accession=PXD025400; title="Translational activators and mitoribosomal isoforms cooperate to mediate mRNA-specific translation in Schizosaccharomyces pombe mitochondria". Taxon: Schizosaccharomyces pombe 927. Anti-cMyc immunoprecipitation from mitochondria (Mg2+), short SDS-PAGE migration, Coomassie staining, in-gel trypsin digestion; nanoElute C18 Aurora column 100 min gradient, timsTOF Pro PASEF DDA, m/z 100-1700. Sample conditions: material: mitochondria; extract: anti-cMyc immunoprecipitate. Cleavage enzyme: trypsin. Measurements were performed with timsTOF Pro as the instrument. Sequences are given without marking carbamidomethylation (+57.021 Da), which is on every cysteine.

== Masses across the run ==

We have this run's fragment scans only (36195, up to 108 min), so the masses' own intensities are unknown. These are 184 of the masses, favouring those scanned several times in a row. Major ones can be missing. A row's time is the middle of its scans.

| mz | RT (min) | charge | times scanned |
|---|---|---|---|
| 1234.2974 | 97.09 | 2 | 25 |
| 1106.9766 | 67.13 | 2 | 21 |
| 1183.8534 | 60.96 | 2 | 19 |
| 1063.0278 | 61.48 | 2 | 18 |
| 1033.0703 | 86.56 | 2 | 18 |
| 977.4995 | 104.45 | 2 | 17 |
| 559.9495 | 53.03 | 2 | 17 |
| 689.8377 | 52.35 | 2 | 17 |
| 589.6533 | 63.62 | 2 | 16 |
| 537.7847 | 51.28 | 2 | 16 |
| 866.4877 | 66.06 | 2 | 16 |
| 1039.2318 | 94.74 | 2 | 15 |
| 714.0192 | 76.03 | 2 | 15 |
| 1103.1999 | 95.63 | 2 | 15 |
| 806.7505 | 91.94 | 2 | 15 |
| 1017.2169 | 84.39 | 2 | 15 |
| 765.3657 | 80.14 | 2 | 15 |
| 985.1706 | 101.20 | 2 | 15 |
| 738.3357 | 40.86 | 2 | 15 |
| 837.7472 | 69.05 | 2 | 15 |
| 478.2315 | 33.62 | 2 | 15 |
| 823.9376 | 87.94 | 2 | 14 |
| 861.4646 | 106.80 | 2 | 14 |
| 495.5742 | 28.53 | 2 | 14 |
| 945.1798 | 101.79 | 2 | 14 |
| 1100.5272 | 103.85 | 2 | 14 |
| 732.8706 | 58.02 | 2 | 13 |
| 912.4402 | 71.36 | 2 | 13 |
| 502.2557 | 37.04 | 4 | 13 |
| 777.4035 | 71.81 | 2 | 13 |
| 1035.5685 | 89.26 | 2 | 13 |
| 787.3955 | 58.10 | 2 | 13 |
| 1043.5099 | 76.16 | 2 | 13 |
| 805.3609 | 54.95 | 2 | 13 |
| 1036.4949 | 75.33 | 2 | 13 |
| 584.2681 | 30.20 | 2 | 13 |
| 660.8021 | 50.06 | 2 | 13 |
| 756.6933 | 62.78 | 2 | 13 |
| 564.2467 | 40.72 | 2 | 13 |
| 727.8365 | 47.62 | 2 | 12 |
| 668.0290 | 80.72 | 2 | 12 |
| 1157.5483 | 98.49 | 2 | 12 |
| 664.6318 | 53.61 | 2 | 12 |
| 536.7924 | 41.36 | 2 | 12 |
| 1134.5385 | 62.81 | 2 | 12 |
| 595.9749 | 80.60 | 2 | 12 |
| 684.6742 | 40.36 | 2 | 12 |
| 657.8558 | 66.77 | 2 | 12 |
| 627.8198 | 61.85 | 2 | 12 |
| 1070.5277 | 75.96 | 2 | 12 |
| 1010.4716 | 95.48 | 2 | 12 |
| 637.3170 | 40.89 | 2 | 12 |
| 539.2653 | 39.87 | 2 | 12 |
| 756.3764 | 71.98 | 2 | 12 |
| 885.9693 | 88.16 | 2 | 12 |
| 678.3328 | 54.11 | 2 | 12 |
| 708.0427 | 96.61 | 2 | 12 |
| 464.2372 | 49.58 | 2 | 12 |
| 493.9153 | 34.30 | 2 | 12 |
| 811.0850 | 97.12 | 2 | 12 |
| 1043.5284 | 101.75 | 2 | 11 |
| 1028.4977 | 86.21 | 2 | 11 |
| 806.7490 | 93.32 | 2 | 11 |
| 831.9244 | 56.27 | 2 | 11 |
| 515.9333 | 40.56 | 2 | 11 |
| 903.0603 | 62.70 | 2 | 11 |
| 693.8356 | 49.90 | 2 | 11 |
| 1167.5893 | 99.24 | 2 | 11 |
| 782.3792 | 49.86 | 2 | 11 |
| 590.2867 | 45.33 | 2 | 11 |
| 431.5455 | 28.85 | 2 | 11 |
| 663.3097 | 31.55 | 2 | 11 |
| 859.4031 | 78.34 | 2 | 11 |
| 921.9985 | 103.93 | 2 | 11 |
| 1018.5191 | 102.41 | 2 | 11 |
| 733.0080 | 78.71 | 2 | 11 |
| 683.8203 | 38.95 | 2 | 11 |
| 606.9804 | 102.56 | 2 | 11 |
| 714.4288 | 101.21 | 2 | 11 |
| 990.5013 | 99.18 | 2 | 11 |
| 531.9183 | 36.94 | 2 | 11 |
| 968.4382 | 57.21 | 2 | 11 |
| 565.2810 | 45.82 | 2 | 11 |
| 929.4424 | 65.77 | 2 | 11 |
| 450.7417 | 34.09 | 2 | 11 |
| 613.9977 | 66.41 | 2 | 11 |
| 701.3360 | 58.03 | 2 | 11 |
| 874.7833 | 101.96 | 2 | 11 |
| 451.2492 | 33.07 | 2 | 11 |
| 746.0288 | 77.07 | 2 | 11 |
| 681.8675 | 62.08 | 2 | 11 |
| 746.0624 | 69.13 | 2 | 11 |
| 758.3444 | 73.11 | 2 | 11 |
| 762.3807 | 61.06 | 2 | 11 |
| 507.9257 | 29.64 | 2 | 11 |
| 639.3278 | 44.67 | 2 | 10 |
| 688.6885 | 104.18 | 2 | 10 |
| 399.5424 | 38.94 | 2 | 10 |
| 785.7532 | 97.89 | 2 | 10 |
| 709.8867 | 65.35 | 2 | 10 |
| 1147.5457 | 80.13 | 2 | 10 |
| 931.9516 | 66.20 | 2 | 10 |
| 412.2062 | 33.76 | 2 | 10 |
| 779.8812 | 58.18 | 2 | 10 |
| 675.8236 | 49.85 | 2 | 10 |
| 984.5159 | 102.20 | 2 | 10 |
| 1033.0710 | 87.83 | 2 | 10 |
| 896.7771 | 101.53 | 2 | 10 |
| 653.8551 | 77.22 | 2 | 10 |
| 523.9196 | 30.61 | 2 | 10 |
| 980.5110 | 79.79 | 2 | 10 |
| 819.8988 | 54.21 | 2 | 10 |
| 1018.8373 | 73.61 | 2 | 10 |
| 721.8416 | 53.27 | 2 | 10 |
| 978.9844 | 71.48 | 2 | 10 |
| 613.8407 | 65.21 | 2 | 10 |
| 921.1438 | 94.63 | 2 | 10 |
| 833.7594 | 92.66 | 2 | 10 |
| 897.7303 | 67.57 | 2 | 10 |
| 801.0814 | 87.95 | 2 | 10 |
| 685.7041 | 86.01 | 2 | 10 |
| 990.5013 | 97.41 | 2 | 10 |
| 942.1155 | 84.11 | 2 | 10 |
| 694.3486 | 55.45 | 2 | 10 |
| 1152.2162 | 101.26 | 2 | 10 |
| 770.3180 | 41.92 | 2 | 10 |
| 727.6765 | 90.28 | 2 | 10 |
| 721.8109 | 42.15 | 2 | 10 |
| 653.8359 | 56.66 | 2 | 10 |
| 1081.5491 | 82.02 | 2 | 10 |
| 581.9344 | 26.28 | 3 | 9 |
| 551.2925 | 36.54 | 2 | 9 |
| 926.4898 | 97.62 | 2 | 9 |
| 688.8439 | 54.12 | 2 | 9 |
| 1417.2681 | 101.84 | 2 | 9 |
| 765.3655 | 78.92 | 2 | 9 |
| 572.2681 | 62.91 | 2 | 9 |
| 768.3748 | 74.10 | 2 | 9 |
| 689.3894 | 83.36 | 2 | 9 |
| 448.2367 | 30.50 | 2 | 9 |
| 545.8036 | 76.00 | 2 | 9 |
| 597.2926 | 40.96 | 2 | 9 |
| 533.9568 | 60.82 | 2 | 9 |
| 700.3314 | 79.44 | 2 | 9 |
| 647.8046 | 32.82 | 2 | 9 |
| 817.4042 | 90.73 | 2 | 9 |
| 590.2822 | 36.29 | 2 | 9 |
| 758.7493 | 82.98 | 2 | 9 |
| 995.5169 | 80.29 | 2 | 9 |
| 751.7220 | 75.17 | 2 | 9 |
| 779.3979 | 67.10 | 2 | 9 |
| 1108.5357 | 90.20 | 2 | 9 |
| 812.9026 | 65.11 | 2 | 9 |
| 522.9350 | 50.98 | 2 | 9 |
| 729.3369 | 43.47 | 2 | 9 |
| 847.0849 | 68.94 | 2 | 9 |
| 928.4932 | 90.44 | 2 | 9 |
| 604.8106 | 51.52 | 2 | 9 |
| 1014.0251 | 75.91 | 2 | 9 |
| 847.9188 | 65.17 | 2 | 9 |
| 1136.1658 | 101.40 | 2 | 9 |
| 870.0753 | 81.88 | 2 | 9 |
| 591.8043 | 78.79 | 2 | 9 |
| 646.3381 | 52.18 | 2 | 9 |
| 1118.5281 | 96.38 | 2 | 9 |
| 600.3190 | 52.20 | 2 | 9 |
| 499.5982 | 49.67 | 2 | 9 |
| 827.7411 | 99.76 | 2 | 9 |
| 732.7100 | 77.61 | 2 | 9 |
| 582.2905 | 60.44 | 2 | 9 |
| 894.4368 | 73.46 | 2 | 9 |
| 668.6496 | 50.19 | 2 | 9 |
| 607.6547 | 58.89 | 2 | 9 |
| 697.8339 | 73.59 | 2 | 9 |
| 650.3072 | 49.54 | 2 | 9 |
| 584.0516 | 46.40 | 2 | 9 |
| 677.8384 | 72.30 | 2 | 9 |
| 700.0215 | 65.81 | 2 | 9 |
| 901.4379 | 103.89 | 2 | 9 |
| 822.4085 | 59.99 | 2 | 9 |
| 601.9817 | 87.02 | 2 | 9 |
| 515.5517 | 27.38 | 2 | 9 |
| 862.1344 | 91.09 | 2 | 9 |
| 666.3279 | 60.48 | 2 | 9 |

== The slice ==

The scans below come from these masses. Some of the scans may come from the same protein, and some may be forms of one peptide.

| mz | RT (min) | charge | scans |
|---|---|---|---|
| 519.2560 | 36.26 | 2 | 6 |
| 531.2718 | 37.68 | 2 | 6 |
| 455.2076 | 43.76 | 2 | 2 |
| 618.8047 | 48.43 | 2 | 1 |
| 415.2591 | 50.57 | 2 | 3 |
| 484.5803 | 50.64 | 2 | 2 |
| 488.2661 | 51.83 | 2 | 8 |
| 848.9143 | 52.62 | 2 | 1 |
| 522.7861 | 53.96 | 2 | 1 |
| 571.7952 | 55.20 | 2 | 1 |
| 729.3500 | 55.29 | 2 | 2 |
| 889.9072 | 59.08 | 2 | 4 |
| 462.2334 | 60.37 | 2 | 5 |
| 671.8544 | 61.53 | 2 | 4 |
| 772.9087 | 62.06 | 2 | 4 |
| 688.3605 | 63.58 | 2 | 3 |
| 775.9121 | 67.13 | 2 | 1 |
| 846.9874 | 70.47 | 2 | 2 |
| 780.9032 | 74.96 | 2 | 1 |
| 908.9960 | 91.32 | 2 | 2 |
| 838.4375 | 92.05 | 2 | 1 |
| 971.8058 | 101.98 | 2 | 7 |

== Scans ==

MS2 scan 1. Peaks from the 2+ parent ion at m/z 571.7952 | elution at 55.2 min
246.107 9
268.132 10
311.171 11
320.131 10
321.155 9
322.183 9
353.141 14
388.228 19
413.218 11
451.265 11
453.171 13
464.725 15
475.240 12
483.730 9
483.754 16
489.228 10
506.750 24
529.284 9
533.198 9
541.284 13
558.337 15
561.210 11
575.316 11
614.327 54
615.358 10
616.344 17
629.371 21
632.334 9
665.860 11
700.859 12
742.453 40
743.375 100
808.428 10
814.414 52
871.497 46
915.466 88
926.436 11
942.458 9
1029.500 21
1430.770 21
Candidate peptides:
#1 LNTAEYIYR: 0.99
Peak labels:
- 311.171: b3-H2O
- 321.155: y2-NH3
- 451.265: y3
- 506.750: y8-NH3^2
- 614.327: y4
- 743.375: y5
- 814.414: y6
- 915.466: y7
- 1029.500: y8

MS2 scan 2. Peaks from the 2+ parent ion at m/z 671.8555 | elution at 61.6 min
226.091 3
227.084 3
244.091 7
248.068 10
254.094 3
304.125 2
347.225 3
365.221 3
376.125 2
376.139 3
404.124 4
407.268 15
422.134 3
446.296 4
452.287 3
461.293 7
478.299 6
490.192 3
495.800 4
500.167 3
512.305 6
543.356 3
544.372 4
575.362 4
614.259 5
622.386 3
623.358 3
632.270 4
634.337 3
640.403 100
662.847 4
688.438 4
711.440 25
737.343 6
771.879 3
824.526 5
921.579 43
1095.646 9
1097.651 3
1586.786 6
Candidate peptides:
#1 SCSSPLAPPVLSK: 0.99
Peak labels:
- 248.068: b2
- 347.225: y3
- 365.221: int. APPV
- 404.124: b4-H2O
- 407.268: int. PPVL
- 422.134: b4
- 446.296: y4
- 452.287: y9-H2O^2
- 461.293: y9^2
- 495.800: y10-H2O^2
- 543.356: y5
- 614.259: b6-H2O
- 622.386: y6-H2O
- 632.270: b6
- 640.403: y6
- 662.847: precursor-H2O^2
- 711.440: y7
- 824.526: y8
- 921.579: y9
- 1095.646: y11

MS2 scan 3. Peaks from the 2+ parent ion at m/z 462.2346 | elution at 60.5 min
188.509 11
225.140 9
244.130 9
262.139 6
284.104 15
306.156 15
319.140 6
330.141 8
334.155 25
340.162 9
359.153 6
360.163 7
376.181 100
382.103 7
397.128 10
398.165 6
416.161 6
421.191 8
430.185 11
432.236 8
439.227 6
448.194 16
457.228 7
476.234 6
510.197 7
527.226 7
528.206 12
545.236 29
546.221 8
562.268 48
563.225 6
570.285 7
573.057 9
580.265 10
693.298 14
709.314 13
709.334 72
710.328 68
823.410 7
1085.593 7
Candidate peptides:
#1 TLFWNDK: 0.99
Peak labels:
- 244.130: y2-H2O
- 262.139: y2
- 334.155: int. FW
- 359.153: y3-NH3
- 376.181: y3
- 545.236: y4-NH3
- 562.268: y4
- 563.225: int. FWND
- 709.334: y5

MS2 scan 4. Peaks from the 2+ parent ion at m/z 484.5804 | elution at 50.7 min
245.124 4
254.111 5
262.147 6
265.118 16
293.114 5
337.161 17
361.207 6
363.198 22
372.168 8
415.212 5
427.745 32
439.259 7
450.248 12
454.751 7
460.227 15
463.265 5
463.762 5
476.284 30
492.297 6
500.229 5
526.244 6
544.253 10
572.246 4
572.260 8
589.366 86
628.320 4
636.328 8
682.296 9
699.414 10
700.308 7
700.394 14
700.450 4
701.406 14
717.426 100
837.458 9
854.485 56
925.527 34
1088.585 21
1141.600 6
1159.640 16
Candidate peptides: not identified

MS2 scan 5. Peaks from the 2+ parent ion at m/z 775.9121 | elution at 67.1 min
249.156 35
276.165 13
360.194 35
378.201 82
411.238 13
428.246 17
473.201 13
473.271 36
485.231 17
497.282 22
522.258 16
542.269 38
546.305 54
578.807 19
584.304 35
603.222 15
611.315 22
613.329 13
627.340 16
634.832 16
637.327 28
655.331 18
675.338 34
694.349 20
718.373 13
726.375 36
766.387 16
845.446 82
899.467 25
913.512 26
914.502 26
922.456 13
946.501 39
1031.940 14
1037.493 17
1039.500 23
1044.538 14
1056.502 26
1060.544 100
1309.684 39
Candidate peptides:
#1 YLTINTAVEQAATR: 0.99
Peak labels:
- 249.156: a2
- 276.165: y2
- 360.194: b3-H2O
- 378.201: b3
- 473.271: b4-H2O
- 522.258: y10-NH3^2
- 546.305: y5
- 578.807: y11-NH3^2
- 675.338: y6
- 845.446: y8
- 946.501: y9
- 1060.544: y10

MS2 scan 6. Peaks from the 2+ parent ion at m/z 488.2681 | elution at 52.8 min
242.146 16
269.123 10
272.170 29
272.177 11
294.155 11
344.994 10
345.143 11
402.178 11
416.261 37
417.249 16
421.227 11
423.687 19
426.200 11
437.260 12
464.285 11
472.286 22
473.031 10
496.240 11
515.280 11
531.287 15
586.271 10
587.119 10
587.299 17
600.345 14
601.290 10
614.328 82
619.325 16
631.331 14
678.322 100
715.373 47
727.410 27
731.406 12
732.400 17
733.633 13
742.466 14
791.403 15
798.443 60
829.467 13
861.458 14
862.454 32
Candidate peptides:
#1 IAIM(+15.99)DLQR: 0.95
Peak labels:
- 416.261: y3
- 531.287: y4
- 614.328: y5-CH4SO
- 678.322: y5
- 727.410: y6-CH4SO
- 791.403: y6
- 798.443: y7-CH4SO

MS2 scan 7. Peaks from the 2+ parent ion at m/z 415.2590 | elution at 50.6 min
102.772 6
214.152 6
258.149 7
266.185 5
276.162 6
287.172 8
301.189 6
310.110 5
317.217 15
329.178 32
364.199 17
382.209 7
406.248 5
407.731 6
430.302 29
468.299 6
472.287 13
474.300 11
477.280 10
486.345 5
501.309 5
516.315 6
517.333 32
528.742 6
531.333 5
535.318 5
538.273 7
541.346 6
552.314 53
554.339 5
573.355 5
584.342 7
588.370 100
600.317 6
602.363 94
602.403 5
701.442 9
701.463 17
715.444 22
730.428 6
Candidate peptides:
#1 QIASLGIK: 0.90
Peak labels:
- 214.152: a2
- 317.217: y3
- 382.209: b4-H2O
- 430.302: y4
- 517.333: y5
- 552.314: b6-H2O
- 588.370: y6

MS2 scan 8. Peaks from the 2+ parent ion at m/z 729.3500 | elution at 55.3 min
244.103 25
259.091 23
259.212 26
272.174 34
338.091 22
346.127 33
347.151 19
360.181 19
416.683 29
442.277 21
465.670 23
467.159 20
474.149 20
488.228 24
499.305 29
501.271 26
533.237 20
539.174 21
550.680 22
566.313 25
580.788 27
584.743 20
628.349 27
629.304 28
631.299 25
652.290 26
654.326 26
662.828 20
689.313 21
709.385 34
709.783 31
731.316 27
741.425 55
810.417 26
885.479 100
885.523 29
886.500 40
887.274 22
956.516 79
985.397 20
Candidate peptides:
#1 ENEEAGSLENLPR: 0.99
Peak labels:
- 272.174: y2
- 499.305: y4
- 628.349: y5
- 741.425: y6
- 885.479: y8
- 956.516: y9

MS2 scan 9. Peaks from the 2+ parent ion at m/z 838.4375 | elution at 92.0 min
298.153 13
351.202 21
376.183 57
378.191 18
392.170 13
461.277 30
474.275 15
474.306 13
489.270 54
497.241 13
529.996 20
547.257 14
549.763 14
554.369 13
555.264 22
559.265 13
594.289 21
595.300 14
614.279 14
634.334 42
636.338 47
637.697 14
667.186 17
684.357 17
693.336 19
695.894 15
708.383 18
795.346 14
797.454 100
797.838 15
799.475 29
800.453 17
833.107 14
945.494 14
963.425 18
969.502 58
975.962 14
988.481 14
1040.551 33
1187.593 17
Candidate peptides:
#1 FIDIFAGDPPESVIR: 0.90
Peak labels:
- 376.183: b3
- 461.277: a4
- 474.306: y4
- 489.270: b4
- 636.338: b5
- 797.454: y7
- 969.502: y9
- 1040.551: y10
- 1187.593: y11

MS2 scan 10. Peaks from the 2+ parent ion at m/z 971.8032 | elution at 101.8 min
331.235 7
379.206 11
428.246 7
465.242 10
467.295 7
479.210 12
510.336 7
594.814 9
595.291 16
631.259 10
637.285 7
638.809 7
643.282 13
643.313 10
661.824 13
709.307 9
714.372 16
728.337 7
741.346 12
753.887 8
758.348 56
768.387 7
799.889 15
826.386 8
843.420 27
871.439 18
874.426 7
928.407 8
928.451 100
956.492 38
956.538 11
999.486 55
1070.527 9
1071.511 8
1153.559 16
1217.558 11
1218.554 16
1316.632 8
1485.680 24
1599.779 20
Candidate peptides: no confident match

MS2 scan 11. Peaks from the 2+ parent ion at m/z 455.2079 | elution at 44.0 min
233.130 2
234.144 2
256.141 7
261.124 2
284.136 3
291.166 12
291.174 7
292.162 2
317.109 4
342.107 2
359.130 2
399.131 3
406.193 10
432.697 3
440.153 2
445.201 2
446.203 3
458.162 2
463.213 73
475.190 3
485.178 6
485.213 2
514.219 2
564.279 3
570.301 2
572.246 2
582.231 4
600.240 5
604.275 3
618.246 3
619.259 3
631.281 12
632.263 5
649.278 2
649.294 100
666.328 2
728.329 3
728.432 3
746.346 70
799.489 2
Candidate peptides:
#1 YPWGDGSK: 0.99
Peak labels:
- 233.130: a2
- 234.144: y2
- 261.124: b2
- 291.166: y3
- 317.109: int. GDGS
- 406.193: y4
- 445.201: y5-H2O
- 446.203: precursor-H2O^2
- 463.213: y5
- 600.240: int. PWGDGS
- 631.281: y6-H2O
- 632.263: y6-NH3
- 649.294: y6
- 728.329: y7-H2O
- 746.346: y7

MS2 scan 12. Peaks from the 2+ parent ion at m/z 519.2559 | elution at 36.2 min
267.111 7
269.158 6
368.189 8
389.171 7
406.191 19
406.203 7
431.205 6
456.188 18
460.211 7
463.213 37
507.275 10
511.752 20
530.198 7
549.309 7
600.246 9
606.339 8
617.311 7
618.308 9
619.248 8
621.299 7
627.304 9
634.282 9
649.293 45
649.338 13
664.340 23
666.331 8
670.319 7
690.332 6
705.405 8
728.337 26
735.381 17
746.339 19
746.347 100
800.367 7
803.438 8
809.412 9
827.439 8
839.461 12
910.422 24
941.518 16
Against scan 11, this peptide measures about 128.10 Da heavier. Recurring here: scan 11's y4, y5, y6 and y7.
Candidate peptides:
#1 KYPWGDGSK: 0.99
Peak labels:
- 389.171: y4-NH3
- 406.191: y4
- 456.188: int. PWGD
- 463.213: y5
- 649.293: y6
- 728.337: y7-H2O
- 746.347: y7

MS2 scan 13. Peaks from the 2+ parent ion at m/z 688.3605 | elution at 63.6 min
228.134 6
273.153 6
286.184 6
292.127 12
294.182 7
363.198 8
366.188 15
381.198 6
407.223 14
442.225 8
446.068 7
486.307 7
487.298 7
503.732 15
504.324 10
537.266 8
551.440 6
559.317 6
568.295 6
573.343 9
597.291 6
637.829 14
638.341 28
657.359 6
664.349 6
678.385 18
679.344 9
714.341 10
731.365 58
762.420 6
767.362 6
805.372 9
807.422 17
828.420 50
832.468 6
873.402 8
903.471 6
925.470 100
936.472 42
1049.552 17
Candidate peptides:
#1 TPQLEESSPIFK: 0.99
Peak labels:
- 294.182: y2
- 486.307: y4-H2O
- 487.298: y4-NH3
- 504.324: y4
- 573.343: y5-H2O
- 597.291: int. PQLEE
- 637.829: y11^2
- 678.385: y6
- 679.344: precursor-H2O^2
- 767.362: b7-H2O
- 807.422: y7
- 936.472: y8
- 1049.552: y9

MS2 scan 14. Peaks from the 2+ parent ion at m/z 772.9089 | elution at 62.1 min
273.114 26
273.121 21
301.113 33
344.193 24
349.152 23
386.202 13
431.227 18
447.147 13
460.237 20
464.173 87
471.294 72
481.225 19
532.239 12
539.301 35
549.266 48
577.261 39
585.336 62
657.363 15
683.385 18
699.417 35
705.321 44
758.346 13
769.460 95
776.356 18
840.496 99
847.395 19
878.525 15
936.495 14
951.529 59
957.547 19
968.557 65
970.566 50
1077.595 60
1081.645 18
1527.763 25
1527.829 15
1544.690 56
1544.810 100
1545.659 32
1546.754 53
Candidate peptides:
#1 YGQDIQAAINPVAGK: 0.99
Peak labels:
- 301.113: int. GQD
- 349.152: b3
- 447.147: b4-NH3
- 464.173: b4
- 471.294: y5
- 549.266: a5
- 577.261: b5
- 585.336: y6
- 705.321: b6
- 758.346: b7-H2O
- 769.460: y8
- 776.356: b7
- 840.496: y9
- 847.395: b8
- 951.529: y10-NH3
- 968.557: y10
- 1081.645: y11
- 1544.810: precursor

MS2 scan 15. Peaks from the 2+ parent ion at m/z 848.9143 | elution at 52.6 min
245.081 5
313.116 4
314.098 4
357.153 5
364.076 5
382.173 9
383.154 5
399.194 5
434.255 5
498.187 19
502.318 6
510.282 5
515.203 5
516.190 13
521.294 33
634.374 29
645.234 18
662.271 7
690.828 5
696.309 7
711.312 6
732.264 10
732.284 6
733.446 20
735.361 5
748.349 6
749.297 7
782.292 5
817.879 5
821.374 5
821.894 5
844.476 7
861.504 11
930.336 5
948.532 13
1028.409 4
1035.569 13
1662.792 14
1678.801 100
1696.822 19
Candidate peptides:
#1 QTSTDESSQVLSSSIK: 0.90
Peak labels:
- 434.255: y4
- 515.203: b5-H2O
- 516.190: b5-NH3
- 521.294: y5
- 634.374: y6
- 645.234: b6-NH3
- 662.271: b6
- 732.264: b7-NH3
- 733.446: y7
- 749.297: b7
- 844.476: y8-NH3
- 861.504: y8
- 948.532: y9
- 1035.569: y10
- 1696.822: precursor

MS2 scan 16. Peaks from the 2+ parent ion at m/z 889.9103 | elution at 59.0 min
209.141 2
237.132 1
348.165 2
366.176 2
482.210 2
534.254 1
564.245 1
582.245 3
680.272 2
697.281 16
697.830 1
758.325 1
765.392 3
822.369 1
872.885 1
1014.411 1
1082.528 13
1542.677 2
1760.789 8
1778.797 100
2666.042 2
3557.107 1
Candidate peptides:
#1 HVEDTDPGYSFENLR: 0.90
Peak labels:
- 209.141: a2
- 237.132: b2
- 348.165: b3-H2O
- 366.176: b3
- 564.245: b5-H2O
- 582.245: b5
- 680.272: b12-H2O^2
- 697.281: b6
- 765.392: y6
- 1014.411: b9
- 1082.528: y9
- 1542.677: y13
- 1778.797: precursor

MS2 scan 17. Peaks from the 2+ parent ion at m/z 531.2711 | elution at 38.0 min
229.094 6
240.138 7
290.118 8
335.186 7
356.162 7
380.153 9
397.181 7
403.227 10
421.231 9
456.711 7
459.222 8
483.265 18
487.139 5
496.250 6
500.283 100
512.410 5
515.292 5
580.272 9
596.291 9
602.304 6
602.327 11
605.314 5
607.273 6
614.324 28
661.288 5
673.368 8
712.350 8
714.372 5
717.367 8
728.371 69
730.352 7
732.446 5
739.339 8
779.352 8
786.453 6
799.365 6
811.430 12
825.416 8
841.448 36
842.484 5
Candidate peptides:
#1 GYLNNPAANK: 0.99
Peak labels:
- 229.094: int. NN
- 397.181: int. NNPA
- 403.227: y4
- 421.231: y8^2
- 483.265: y5-NH3
- 500.283: y5
- 614.324: y6
- 712.350: b7-H2O
- 728.371: y7
- 730.352: b7
- 841.448: y8

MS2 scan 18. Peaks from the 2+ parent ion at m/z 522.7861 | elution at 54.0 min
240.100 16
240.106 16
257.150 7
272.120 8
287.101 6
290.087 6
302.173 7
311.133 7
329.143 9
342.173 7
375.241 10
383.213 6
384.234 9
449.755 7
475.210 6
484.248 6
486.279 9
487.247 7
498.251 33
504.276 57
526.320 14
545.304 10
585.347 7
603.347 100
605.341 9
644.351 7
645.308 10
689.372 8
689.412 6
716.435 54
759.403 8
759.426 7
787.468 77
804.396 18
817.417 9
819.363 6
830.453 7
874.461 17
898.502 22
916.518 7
Candidate peptides:
#1 EQALVELSR: 0.99
Peak labels:
- 240.100: b2-H2O
- 302.173: y5^2
- 311.133: b3-H2O
- 329.143: b3
- 375.241: y3
- 449.755: y8-NH3^2
- 487.247: y4-NH3
- 504.276: y4
- 585.347: y5-H2O
- 603.347: y5
- 716.435: y6
- 787.468: y7
- 898.502: y8-NH3

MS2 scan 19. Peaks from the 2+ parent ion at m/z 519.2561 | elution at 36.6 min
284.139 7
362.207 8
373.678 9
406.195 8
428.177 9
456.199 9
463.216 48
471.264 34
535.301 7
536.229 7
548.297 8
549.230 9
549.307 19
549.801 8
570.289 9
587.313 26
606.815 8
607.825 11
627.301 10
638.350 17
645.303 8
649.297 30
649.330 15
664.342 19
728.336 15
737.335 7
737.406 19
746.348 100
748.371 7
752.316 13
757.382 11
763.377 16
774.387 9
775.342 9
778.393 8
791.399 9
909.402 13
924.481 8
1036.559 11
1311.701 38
The same precursor as scan 12 and at about the same time. The peaks in common include scan 12's y4, y5, y6 and y7.
Candidate peptides:
#1 KYPWGDGSK: 0.99
Peak labels:
- 373.678: y7^2
- 406.195: y4
- 463.216: y5
- 649.297: y6
- 728.336: y7-H2O
- 746.348: y7

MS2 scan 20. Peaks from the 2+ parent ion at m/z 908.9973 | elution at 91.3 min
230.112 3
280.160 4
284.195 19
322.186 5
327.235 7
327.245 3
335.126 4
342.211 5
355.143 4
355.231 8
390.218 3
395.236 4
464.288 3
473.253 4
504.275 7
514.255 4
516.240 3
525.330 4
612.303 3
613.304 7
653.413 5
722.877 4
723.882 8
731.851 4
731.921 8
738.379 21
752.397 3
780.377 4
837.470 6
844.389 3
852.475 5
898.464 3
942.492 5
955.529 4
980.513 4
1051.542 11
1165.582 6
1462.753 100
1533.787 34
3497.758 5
Candidate peptides:
#1 ALVAPSLNAELSFSELR: 0.90
Peak labels:
- 284.195: b3
- 327.235: a4
- 355.231: b4
- 504.275: y4
- 722.877: y13-H2O^2
- 738.379: y6
- 837.470: b9
- 980.513: y8
- 1051.542: y9
- 1165.582: y10
- 1462.753: y13
- 1533.787: y14

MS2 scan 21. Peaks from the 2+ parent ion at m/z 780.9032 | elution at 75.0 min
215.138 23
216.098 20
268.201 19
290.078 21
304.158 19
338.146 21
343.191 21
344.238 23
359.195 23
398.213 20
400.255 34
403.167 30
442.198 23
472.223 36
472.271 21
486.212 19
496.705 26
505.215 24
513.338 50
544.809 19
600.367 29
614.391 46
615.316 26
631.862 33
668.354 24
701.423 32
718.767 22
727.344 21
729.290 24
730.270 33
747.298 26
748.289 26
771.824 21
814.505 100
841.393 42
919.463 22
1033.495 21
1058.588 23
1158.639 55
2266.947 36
Candidate peptides:
#1 ECITNELSTLGKPV: 0.99
Peak labels:
- 215.138: y2
- 216.098: int. TN
- 290.078: b2
- 359.195: int. STLG
- 400.255: y4
- 403.167: b3
- 472.271: y9^2
- 513.338: y5
- 614.391: y6
- 701.423: y7
- 729.290: b6-H2O
- 730.270: b6-NH3
- 747.298: b6
- 814.505: y8
- 1158.639: y11

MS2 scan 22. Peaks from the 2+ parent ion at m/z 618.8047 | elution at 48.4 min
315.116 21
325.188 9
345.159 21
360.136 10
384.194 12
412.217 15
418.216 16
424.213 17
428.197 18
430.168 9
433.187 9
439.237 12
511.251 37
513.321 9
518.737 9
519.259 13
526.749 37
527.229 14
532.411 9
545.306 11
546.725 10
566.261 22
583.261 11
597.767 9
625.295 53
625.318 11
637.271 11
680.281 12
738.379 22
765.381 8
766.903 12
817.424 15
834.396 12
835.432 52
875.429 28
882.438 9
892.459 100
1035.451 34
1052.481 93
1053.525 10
Candidate peptides:
#1 AICGPLNSNYK: 0.99
Peak labels:
- 325.188: int. PLN
- 345.159: b3
- 412.217: int. PLNS
- 418.216: y7^2
- 424.213: y3
- 428.197: int. ICGP
- 511.251: y4
- 526.749: y9^2
- 625.295: y5
- 738.379: y6
- 817.424: y7-H2O
- 835.432: y7
- 875.429: y8-NH3
- 892.459: y8
- 1035.451: y9-NH3
- 1052.481: y9

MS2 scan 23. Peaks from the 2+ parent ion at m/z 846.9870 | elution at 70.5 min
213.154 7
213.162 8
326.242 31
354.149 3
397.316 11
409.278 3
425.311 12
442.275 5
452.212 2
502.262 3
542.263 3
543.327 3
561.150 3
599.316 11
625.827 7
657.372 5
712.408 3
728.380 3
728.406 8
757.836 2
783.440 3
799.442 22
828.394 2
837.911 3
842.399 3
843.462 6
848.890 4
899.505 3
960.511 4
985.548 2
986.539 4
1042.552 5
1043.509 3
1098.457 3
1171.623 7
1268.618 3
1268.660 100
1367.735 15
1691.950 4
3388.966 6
Candidate peptides:
#1 LVIVPEGSVAANTPAVR: 0.99
Peak labels:
- 213.162: b2
- 326.242: b3
- 397.316: a4
- 425.311: b4
- 442.275: y4
- 543.327: y5
- 625.827: y13-H2O^2
- 657.372: y6
- 728.406: y7
- 799.442: y8
- 985.548: y10
- 1042.552: y11
- 1171.623: y12
- 1268.660: y13
- 1367.735: y14

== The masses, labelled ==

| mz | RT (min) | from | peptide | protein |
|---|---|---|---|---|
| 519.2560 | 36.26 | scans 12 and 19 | KYPWGDGSK | cox13 |
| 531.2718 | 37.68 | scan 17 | GYLNNPAANK | pcs60 |
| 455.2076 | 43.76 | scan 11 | YPWGDGSK | cox13 |
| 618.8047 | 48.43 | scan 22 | AICGPLNSNYK | pcs60 |
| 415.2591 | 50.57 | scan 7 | QIASLGIK | pcs60 |
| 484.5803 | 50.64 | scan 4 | unassigned | - |
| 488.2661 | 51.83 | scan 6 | IAIM(+15.99)DLQR | pcs60 |
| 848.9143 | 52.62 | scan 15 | QTSTDESSQVLSSSIK | vps53 |
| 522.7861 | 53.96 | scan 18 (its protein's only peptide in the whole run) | EQALVELSR | rcd1 (rests on one peptide) |
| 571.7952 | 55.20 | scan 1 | LNTAEYIYR | vps53 |
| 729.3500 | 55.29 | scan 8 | ENEEAGSLENLPR | vps53 |
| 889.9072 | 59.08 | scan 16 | HVEDTDPGYSFENLR | cox13 |
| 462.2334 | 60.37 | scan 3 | TLFWNDK | cox13 |
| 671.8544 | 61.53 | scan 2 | SCSSPLAPPVLSK | pcs60 |
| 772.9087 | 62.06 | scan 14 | YGQDIQAAINPVAGK | pcs60 |
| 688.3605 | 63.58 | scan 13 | TPQLEESSPIFK | vps53 |
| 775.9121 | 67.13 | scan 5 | YLTINTAVEQAATR | vps53 |
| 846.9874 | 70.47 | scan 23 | LVIVPEGSVAANTPAVR | pcs60 |
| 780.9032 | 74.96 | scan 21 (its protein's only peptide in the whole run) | ECITNELSTLGKPV | SPBC1778.05c (rests on one peptide) |
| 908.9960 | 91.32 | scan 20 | ALVAPSLNAELSFSELR | pcs60 |
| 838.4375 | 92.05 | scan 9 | FIDIFAGDPPESVIR | vps53 |
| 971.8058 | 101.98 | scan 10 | unassigned | - |

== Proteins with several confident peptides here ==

- Scans 1, 5, 8, 9, 13 and 15: 6 peptides of Vacuolar protein sorting-associated protein 53 (vps53, P87129). These scans cover residues 224-238, 254-266, 393-408, 464-472 and 702-727 of its 756 residues.
- Scans 2, 6, 7, 14, 17, 20, 22 and 23: 8 peptides of Oxalate--CoA ligase (pcs60, O74976). These scans cover residues 18-50, 77-87, 102-118, 281-293, 366-375 and 443-457 of its 512 residues.
- Scans 3, 11, 12, 16 and 19: 4 peptides of Cytochrome c oxidase subunit 13, mitochondrial (cox13, O74471). These scans cover residues 89-103 and 106-121 of its 130 residues.